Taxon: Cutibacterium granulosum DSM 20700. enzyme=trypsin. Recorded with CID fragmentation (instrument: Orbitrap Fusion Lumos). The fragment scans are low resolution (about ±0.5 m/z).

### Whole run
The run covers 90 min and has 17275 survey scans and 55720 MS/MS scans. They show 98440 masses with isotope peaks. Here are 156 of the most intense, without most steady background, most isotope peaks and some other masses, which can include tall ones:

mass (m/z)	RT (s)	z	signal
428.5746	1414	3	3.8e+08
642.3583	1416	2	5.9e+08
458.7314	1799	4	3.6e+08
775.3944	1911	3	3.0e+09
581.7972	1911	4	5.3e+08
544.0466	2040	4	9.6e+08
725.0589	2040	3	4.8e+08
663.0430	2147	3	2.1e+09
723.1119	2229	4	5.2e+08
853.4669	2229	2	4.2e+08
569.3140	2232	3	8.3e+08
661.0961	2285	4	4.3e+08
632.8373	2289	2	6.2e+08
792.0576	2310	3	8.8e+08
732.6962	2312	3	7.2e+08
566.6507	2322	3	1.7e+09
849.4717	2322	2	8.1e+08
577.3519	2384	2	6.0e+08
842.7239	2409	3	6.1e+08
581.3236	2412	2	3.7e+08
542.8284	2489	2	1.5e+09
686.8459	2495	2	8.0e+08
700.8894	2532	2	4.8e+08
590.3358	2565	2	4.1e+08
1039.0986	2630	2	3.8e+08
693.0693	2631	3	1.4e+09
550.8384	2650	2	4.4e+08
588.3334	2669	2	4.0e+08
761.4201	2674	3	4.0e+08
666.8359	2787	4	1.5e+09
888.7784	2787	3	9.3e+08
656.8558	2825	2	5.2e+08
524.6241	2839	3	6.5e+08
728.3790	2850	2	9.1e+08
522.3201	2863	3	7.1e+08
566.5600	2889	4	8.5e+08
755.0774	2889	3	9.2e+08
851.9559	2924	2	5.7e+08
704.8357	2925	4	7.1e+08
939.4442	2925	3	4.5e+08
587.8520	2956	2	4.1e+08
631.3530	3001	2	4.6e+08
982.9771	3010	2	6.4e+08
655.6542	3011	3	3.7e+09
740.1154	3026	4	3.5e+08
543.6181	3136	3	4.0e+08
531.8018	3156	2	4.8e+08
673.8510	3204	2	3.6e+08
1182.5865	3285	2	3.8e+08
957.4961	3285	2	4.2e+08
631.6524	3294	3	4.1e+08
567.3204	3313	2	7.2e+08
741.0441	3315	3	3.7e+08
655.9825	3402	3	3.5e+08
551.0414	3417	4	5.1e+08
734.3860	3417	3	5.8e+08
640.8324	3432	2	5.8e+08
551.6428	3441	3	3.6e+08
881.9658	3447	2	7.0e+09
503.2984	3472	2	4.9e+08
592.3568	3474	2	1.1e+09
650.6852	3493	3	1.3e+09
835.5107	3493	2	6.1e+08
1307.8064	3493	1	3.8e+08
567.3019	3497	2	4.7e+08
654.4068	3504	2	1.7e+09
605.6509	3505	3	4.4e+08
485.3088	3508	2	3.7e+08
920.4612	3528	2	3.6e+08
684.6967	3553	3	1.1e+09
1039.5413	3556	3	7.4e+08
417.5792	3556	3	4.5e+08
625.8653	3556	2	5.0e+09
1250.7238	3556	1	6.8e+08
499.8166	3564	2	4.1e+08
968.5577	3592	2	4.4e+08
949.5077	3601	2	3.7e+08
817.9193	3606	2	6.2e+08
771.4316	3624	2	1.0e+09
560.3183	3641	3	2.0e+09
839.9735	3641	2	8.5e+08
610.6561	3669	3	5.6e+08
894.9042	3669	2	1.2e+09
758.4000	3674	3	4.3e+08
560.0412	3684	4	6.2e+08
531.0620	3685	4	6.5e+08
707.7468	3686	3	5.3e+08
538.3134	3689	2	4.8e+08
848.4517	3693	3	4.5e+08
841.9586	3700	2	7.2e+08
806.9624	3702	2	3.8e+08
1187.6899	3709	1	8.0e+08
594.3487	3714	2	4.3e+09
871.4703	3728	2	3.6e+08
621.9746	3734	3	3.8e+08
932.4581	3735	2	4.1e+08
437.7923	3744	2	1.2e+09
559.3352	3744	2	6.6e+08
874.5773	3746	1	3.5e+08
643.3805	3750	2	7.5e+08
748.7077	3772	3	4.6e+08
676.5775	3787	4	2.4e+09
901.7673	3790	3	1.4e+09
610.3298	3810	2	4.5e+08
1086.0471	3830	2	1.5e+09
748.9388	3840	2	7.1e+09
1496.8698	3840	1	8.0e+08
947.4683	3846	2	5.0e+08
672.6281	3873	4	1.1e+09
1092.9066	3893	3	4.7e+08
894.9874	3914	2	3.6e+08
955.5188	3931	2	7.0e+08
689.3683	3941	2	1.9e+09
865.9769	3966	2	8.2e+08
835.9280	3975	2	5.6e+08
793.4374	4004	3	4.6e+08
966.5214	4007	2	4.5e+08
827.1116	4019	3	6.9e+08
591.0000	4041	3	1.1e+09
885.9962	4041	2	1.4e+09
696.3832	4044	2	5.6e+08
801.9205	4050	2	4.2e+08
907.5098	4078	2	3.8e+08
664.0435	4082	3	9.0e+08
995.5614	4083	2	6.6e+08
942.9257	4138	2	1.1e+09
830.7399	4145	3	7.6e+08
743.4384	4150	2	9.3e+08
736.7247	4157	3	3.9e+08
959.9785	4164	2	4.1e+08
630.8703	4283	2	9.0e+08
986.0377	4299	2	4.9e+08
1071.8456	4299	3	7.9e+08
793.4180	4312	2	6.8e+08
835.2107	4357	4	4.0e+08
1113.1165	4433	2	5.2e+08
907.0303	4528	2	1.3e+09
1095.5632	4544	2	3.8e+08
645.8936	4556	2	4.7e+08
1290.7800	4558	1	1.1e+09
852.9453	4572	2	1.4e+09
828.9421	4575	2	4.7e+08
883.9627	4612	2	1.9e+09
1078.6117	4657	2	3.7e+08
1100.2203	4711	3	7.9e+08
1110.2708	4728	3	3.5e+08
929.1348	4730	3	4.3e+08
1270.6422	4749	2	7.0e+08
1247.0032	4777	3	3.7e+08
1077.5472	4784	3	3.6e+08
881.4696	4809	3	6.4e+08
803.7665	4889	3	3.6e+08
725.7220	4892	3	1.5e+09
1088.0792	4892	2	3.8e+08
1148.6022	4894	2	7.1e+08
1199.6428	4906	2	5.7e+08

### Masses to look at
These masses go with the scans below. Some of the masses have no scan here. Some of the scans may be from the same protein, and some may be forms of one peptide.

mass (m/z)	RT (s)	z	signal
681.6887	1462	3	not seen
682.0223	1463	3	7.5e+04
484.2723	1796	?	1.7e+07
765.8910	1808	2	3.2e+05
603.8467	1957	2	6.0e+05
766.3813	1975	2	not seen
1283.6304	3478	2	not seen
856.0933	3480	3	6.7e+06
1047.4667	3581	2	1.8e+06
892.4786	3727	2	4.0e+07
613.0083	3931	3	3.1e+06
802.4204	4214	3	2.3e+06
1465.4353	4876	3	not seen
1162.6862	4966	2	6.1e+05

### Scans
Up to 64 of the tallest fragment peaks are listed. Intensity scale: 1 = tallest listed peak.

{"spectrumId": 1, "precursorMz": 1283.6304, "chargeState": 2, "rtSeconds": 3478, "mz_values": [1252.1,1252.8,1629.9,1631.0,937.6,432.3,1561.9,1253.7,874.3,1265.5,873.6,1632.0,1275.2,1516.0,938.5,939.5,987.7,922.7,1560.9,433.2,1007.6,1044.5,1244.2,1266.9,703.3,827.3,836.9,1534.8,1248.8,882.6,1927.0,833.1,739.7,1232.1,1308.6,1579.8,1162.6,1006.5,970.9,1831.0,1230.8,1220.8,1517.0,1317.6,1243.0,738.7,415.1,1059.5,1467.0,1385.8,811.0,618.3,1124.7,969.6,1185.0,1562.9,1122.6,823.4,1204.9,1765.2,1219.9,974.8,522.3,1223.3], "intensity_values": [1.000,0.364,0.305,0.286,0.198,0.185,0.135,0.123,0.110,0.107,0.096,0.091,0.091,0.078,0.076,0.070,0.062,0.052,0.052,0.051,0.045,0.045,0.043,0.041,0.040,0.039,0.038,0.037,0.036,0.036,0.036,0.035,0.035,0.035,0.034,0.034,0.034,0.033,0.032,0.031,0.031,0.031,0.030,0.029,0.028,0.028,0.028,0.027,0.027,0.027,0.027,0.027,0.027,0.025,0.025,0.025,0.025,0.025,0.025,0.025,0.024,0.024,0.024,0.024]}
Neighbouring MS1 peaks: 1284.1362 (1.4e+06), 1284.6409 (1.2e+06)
Fragment assignments:
y3 +WAR: 432.3
y5 +AD: 618.3
y8 +AM(ox)T: 937.6
y14: 1579.8
y17++ +VLR: 974.8
b9: 987.7
b13: 1385.8
b15 +ED: 1629.9
y14-H2O: 1561.9
b9-H2O: 969.6
y3 13C: 433.2
y8 13C: 938.5
y14-H2O 13C: 1562.9
b15 13C: 1631.0
Likeliest peptide: TYGSPIVLRPITSEDAM(ox)TADWAR
Assignment confidence: 0.90
From: GMP synthase [glutamine-hydrolyzing] (guaA, U1GDI8)

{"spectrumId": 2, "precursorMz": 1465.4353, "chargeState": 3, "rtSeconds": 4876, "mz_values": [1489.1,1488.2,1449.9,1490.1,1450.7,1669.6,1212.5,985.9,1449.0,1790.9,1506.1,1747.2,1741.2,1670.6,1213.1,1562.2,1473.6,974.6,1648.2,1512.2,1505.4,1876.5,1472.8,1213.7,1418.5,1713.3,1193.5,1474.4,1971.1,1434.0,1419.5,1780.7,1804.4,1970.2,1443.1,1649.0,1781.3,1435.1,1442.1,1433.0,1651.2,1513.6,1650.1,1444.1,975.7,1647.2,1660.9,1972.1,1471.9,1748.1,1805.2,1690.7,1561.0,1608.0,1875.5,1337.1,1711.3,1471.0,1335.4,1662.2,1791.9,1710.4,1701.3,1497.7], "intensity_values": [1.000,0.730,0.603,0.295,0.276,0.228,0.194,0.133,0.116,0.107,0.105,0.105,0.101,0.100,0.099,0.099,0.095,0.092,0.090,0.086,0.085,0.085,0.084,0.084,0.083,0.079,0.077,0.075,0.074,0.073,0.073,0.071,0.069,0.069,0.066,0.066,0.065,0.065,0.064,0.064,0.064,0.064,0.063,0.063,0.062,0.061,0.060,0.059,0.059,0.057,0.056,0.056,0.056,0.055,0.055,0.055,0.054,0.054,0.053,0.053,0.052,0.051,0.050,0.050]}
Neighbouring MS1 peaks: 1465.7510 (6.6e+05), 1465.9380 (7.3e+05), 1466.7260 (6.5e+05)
Fragment assignments: no assignments
Likeliest peptide: none found

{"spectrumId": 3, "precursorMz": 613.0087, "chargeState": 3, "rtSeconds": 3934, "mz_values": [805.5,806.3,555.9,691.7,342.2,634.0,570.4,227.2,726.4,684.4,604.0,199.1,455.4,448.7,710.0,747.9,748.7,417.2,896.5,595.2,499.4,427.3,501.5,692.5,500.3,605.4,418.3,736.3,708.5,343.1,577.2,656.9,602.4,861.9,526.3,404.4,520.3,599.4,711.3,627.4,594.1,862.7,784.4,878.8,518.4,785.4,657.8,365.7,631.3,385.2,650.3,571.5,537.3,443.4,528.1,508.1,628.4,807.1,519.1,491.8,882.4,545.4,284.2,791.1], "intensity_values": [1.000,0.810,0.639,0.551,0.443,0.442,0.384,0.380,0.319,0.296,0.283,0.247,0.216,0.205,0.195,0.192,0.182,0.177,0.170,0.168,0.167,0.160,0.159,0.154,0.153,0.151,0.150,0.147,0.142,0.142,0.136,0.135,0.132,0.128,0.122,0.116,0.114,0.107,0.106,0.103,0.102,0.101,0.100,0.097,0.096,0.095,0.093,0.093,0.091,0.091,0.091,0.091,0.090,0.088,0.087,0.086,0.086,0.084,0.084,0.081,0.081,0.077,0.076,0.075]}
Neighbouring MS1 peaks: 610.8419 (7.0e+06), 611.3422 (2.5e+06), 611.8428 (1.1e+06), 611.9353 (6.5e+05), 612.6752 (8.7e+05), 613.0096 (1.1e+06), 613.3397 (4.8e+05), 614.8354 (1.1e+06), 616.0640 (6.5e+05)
Fragment assignments: no assignments
Likeliest peptide: not identified

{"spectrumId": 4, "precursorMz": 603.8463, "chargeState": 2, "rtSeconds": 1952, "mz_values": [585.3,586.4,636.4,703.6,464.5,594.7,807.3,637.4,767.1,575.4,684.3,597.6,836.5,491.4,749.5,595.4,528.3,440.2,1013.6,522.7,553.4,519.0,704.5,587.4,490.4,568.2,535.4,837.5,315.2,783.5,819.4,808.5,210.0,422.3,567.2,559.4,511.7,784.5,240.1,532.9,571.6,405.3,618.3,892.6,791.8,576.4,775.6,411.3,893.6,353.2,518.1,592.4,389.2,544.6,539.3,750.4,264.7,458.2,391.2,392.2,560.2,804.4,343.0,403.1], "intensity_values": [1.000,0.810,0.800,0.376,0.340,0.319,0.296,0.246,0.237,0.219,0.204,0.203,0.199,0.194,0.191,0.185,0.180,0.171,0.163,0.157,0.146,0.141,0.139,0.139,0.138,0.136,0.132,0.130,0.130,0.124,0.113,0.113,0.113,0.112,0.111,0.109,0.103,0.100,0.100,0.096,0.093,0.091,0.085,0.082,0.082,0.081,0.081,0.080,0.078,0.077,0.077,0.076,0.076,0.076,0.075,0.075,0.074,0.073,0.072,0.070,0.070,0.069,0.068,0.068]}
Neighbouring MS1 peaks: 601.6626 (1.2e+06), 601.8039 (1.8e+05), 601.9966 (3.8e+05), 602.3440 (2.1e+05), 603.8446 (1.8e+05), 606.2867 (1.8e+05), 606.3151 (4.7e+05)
Fragment assignments:
y3 +PAK: 315.2
y5 +SH: 539.3
y6 +P: 636.4
y7 +I: 749.5
y8 +S: 836.5
y10++ +SL: 519.0
y11++ +L: 575.4
b5: 458.2
b6 +I: 571.6
b9 +PSH: 892.6
y8-NH3: 819.4
b3-H2O: 240.1
b4-H2O: 353.2
b5-H2O: 440.2
b6-H2O: 553.4
prec-H2O++: 594.7
y6 13C: 637.4
y7 13C: 750.4
y8 13C: 837.5
Likeliest peptide: GLSLSIPSHPAK
Assignment confidence: 0.99
From: Carbohydrate kinase PfkB domain-containing protein (L860_07020, A0A9X5R0Q4)

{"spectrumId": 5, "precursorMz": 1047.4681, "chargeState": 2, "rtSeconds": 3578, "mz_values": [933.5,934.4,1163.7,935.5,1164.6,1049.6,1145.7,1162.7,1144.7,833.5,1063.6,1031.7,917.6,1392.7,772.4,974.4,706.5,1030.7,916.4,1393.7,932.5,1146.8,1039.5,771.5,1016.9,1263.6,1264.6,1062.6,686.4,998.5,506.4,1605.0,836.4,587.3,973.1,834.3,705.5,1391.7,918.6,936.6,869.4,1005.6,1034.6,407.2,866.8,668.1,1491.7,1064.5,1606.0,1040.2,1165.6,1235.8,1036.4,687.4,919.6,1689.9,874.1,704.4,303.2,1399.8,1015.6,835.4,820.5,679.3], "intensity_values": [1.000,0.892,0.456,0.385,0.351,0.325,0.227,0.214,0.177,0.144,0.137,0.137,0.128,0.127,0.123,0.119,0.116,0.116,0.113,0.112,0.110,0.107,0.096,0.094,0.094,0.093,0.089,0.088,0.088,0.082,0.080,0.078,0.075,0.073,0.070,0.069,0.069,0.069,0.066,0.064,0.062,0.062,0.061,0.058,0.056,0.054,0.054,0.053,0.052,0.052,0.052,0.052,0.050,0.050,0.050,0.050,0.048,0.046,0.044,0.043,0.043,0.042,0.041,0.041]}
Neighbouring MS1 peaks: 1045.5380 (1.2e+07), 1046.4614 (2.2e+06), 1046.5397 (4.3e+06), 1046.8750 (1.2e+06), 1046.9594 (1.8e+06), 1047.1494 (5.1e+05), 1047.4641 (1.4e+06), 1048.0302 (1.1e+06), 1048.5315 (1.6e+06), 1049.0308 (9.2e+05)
Fragment assignments: no assignments
Likeliest peptide: no peptide assigned

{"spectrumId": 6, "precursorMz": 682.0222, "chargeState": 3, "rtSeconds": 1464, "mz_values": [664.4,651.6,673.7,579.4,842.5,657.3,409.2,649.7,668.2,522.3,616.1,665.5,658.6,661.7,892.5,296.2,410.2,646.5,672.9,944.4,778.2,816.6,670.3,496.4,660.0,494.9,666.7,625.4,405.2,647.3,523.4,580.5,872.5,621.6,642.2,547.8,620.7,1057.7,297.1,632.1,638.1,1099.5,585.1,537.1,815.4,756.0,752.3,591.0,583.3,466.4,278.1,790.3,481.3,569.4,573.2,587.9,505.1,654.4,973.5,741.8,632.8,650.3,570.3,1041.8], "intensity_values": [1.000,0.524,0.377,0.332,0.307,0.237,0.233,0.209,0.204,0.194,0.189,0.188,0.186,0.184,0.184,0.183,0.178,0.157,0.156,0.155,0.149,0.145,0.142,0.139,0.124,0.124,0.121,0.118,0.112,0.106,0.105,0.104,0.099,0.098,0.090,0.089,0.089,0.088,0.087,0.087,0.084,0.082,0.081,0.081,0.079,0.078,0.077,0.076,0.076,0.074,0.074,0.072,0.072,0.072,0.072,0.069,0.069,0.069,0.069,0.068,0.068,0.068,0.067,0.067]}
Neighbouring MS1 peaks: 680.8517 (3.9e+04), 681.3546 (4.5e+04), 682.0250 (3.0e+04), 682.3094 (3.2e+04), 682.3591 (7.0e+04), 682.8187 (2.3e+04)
Fragment assignments:
y6: 657.3
y8 +SA: 815.4
b3 +ASH: 296.2
b4 +L: 409.2
b5 +L: 522.3
b7 +GA: 650.3
b14++: 658.6
b3-H2O: 278.1
b12++ or b6: 579.4
Likeliest peptide: ASHLLGASHLLGASASGNHSR via the M+1 peak
Assignment confidence: 0.95
From: Glycosyl hydrolase (L860_12785, A0A9X5LR90)

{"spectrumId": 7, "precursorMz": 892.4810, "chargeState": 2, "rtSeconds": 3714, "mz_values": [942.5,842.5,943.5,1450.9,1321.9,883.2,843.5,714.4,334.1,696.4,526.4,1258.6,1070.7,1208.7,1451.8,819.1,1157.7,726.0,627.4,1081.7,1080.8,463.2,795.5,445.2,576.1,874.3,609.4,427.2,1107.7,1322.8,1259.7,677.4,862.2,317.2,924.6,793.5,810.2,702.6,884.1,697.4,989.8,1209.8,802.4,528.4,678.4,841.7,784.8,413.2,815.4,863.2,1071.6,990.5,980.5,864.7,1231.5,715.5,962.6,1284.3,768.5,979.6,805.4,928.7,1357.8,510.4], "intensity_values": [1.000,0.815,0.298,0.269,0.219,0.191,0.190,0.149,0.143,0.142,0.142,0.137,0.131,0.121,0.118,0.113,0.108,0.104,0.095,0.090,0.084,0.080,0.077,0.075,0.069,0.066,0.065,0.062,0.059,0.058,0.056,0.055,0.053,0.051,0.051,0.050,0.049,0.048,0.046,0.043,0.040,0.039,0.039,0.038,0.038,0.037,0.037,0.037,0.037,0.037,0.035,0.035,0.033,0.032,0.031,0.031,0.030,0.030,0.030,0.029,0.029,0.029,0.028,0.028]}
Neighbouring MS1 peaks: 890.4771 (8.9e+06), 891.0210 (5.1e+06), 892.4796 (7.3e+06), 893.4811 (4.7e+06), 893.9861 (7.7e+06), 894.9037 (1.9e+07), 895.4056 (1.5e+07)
Fragment assignments:
y2 +WE: 334.1
y3 +E: 463.2
y5 +TI: 677.4
y8 +PPA: 942.5
y9 +K: 1070.7
y10 +S: 1157.7
y11 +T: 1258.6
y12 +V: 1357.8
y14++ +LD: 793.5
b4: 427.2
b5 +V: 526.4
b6 +T: 627.4
b7 +S: 714.4
b8 +K: 842.5
b11 +PPA: 1107.7
b12 +T: 1208.7
b13 +I: 1321.9
b14 +E: 1450.9
b14++: 726.0
b15++ +W: 819.1
y3-H2O: 445.2
y8-H2O: 924.6
b6-H2O: 609.4
b7-H2O: 696.4
b7 13C: 715.5
b8 13C: 843.5
y8 13C: 943.5
y9 13C: 1071.6
b12 13C: 1209.8
y11 13C: 1259.7
b13 13C: 1322.8
b14 13C: 1451.8
Likeliest peptide: VVLDVTSKPPATIEWE
Assignment confidence: 0.99
From: GMP synthase [glutamine-hydrolyzing] (guaA, U1GDI8)

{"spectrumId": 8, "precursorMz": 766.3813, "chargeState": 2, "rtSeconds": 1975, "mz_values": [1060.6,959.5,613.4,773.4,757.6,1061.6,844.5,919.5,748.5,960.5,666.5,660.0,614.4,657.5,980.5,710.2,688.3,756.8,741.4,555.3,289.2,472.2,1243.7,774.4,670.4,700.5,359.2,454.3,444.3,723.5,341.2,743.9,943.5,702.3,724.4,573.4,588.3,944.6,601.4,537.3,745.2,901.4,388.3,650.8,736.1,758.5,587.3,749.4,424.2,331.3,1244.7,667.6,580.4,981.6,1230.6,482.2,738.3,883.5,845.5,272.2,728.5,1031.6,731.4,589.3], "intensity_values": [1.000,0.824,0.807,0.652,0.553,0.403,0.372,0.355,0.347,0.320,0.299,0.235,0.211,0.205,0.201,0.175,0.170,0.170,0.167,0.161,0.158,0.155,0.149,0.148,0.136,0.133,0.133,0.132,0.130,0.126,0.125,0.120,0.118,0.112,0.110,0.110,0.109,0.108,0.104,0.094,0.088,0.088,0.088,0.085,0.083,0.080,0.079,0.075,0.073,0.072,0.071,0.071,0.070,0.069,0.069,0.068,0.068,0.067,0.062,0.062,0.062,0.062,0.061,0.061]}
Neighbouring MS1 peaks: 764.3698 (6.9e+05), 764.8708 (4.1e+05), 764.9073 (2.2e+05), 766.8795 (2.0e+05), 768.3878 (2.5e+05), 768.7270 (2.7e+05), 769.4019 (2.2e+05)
Fragment assignments:
y2 +NR: 289.2
y3 +V: 388.3
y5 +PQ: 613.4
y6 +C(cam): 773.4
y7 +A: 844.5
y8 +N(deam): 959.5
y9 +T: 1060.6
y10++ +I: 587.3
y11 +G: 1230.6
y12++ +T: 666.5
y13++ +S: 710.2
b4: 359.2
b5 +I: 472.2
b6 +T: 573.4
b7 +N(deam): 688.3
b9 +AC(cam): 919.5
b12 +PQV: 1243.7
y2-NH3: 272.2
y12-H2O++: 657.5
b4-H2O: 341.2
b5-H2O: 454.3
b6-H2O: 555.3
b7-H2O: 670.4
b8-H2O: 741.4
b9-H2O: 901.4
a4: 331.3
a5: 444.3
a8: 731.4
prec-H2O++: 757.6
y5 13C: 614.4
y6 13C: 774.4
y7 13C: 845.5
y8 13C: 960.5
y9 13C: 1061.6
b12 13C: 1244.7
Likeliest peptide: ISTGITN(deam)AC(cam)PQVNR
Assignment confidence: 0.99
From: GMP synthase [glutamine-hydrolyzing] (guaA, U1GDI8)

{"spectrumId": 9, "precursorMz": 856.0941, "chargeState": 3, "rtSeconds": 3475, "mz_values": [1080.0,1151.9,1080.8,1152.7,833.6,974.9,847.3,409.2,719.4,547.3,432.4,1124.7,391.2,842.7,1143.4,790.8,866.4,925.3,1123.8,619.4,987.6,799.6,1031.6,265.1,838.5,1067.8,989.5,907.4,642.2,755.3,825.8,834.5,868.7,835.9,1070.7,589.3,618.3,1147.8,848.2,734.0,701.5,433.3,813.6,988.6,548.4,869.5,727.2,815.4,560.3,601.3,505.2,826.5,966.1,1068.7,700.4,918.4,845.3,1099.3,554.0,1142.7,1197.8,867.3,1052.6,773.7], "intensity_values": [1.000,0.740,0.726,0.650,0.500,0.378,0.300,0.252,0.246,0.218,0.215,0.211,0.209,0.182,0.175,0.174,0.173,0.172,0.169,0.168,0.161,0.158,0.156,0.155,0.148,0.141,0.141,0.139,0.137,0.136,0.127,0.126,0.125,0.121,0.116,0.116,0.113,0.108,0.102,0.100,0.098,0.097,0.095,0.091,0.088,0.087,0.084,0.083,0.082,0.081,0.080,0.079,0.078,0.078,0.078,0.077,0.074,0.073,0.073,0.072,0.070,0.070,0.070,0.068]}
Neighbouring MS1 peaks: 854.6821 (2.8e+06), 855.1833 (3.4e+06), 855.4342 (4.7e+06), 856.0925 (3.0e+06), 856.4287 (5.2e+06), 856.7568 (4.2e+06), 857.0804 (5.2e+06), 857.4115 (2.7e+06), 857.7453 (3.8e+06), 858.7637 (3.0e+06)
The same neutral mass as scan 1, in a different charge state and at about the same time. Shared peaks include scan 1's b9, y3 and y5.
Fragment assignments:
y3 +WAR: 432.4
y4 +D: 547.3
y5 +A: 618.3
y6 +T: 719.4
y7 +M(ox): 866.4
y9 +DA: 1052.6
y14++: 790.8
y15++ +R: 868.7
y16++ +L: 925.3
y19++ +PIV: 1080.0
y21++ +GS: 1151.9
b2 +TY: 265.1
b4 +GS: 409.2
b6 +PI: 619.4
b9 +VLR: 987.6
b11 +PI: 1197.8
b15++: 815.4
y19-H2O++: 1070.7
y21-H2O++: 1142.7
b4-H2O: 391.2
b7-H2O: 700.4
y5-NH3 or b6-H2O: 601.3
b18++ or y17++: 974.9
y4 13C: 548.4
y7 13C: 867.3
b9 13C: 988.6
Likeliest peptide: TYGSPIVLRPITSEDAM(ox)TADWAR
Assignment confidence: 0.99
From: GMP synthase [glutamine-hydrolyzing] (guaA, U1GDI8)

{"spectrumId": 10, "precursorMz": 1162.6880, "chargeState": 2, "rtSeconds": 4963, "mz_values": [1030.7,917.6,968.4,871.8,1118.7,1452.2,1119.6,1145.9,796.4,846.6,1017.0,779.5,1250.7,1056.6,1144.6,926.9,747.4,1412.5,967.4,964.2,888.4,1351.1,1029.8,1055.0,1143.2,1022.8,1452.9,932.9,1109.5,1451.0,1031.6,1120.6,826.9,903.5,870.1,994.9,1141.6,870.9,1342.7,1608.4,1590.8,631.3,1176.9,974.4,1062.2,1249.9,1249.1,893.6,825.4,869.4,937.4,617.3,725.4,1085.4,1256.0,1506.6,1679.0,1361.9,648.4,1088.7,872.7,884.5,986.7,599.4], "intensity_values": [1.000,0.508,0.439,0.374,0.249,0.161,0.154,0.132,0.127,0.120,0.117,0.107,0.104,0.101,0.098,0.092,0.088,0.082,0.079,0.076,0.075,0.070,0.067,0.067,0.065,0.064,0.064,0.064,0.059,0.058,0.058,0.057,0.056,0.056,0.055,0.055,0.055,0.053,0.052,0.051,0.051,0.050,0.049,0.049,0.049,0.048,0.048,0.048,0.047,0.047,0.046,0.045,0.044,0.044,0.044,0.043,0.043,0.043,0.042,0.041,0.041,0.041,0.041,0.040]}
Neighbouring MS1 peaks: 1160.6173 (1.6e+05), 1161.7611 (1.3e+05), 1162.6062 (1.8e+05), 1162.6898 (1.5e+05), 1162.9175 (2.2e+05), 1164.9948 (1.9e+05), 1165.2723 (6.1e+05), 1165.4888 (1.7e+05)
Fragment assignments: no assignments
Likeliest peptide: no peptide assigned

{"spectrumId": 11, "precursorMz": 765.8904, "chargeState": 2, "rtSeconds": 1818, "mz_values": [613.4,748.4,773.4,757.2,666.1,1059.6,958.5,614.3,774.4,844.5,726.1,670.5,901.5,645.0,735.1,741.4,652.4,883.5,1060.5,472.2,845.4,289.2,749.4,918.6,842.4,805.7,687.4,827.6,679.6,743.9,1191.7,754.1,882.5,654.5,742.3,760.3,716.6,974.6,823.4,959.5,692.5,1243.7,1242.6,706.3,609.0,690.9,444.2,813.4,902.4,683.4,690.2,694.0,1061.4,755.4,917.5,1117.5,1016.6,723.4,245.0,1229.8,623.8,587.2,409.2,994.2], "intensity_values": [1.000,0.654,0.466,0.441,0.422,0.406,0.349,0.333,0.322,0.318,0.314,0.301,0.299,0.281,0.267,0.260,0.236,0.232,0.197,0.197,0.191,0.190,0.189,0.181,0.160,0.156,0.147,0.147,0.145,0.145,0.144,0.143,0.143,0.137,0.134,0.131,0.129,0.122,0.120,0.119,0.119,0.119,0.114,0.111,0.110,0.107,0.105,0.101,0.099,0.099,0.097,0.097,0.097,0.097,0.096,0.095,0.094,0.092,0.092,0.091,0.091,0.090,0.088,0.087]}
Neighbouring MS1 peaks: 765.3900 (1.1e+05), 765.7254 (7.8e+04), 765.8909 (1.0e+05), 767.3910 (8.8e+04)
Against scan 8, the neutral mass is about 0.98 Da lighter. Recurring here: that scan's b5, y2, y5, y6, y7 and y12++.
Fragment assignments:
y2 +NR: 289.2
y5 +PQV: 613.4
y6 +C(cam): 773.4
y7 +A: 844.5
y8 +N: 958.5
y9 +T: 1059.6
y11 +GI: 1229.8
y12++ +T: 666.1
b5: 472.2
b7 +TN: 687.4
b9 +AC(cam): 918.6
b12 +PQV: 1242.6
y6-H2O: 755.4
b8-NH3: 741.4
a5: 444.2
prec-H2O++: 757.2
y5 13C: 614.3
b8-NH3 13C: 742.3
y7 13C: 845.4
y8 13C: 959.5
y9 13C: 1060.5
Likeliest peptide: ISTGITNAC(cam)PQVNR
Assignment confidence: 0.99
From: GMP synthase [glutamine-hydrolyzing] (guaA, U1GDI8)

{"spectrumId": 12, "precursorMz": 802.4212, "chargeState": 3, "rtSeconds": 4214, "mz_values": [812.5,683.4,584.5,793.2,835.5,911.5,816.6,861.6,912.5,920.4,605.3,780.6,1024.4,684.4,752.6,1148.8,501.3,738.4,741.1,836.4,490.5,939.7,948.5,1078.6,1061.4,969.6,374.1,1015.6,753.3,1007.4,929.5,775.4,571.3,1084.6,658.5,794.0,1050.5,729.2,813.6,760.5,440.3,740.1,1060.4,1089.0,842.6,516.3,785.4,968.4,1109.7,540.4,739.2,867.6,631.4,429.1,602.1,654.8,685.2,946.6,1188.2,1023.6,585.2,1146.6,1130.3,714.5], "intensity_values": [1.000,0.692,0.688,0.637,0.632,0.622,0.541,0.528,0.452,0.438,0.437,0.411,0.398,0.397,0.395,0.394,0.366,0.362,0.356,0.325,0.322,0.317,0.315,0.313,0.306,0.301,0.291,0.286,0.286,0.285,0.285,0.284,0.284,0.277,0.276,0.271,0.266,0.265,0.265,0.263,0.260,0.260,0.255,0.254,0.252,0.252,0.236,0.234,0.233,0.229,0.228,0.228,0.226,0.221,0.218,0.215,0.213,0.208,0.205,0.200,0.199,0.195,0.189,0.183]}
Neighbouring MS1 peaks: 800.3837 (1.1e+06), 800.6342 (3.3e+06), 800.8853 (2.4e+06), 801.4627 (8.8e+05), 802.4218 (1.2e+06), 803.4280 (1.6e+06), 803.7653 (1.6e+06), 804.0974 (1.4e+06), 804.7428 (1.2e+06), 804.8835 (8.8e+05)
Fragment assignments:
y5: 584.5
y6 +V: 683.4
y7 +E: 812.5
y8 +V: 911.5
y9 +L: 1024.4
b3 +LWE: 429.1
b14++: 861.6
b16++ +VN: 968.4
b10-H2O++: 631.4
y6 13C: 684.4
y7 13C: 813.6
y8 13C: 912.5
Likeliest peptide: LWETYRDEDATLVEVNPLIK via the M+1 peak
Assignment confidence: 0.90
From: Succinate--CoA ligase [ADP-forming] subunit beta (sucC, U1FB21)

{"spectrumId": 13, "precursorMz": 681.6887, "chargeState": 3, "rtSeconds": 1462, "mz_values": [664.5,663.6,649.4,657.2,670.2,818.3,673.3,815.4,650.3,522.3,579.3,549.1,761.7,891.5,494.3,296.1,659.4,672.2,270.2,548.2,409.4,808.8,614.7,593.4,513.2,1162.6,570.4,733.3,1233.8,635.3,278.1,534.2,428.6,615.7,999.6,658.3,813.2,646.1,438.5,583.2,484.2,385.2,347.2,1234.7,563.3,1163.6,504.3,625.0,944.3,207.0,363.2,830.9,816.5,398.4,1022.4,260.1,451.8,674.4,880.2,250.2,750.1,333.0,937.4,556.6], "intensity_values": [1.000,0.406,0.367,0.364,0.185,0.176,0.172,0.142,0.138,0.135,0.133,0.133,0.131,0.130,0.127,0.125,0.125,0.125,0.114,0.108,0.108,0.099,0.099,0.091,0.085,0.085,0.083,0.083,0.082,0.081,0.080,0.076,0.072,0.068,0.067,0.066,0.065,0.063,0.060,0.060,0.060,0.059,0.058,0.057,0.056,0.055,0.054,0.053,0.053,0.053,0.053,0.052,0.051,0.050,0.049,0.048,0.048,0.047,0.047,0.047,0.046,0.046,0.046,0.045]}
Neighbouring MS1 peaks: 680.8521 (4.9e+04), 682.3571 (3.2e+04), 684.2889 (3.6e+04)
Fragment assignments:
y4: 513.2
y6 +SG: 657.2
y8 +SA: 815.4
y15++: 733.3
y16++ +G: 761.7
y17++ +L: 818.3
b3 +ASH: 296.1
b5 +LL: 522.3
b13++: 614.7
b18+++: 549.1
b19++ +H: 891.5
b3-H2O: 278.1
b5-H2O: 504.3
b14-H2O++: 649.4
b10++ or a5: 494.3
y5 or b12-H2O++: 570.4
b6 or b12++: 579.3
y8 13C: 816.5
Likeliest peptide: ASHLLGASHLLGASASGNHSR
Assignment confidence: 0.99
From: Glycosyl hydrolase (L860_12785, A0A9X5LR90)

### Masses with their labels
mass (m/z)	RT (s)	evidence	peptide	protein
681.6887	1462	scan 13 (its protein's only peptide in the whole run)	ASHLLGASHLLGASASGNHSR	Glycosyl hydrolase (A0A9X5LR90) (rests on one peptide)
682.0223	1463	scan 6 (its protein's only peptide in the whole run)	ASHLLGASHLLGASASGNHSR via the M+1 peak	Glycosyl hydrolase (A0A9X5LR90) (rests on one peptide)
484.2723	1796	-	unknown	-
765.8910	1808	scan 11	ISTGITNAC(cam)PQVNR	guaA
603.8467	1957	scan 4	GLSLSIPSHPAK	Carbohydrate kinase PfkB domain-containing protein (A0A9X5R0Q4)
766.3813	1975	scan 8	ISTGITN(deam)AC(cam)PQVNR	guaA
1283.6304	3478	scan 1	TYGSPIVLRPITSEDAM(ox)TADWAR	guaA
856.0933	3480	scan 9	TYGSPIVLRPITSEDAM(ox)TADWAR	guaA
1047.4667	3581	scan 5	unknown	-
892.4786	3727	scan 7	VVLDVTSKPPATIEWE	guaA
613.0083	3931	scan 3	unknown	-
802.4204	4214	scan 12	LWETYRDEDATLVEVNPLIK via the M+1 peak	sucC
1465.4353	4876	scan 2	unknown	-
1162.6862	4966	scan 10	unknown	-

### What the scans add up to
- Scans 1, 7, 8, 9 and 11: 3 peptides of GMP synthase [glutamine-hydrolyzing] (guaA, U1GDI8). These scans cover residues 457-479 and 488-517 of its 517 residues.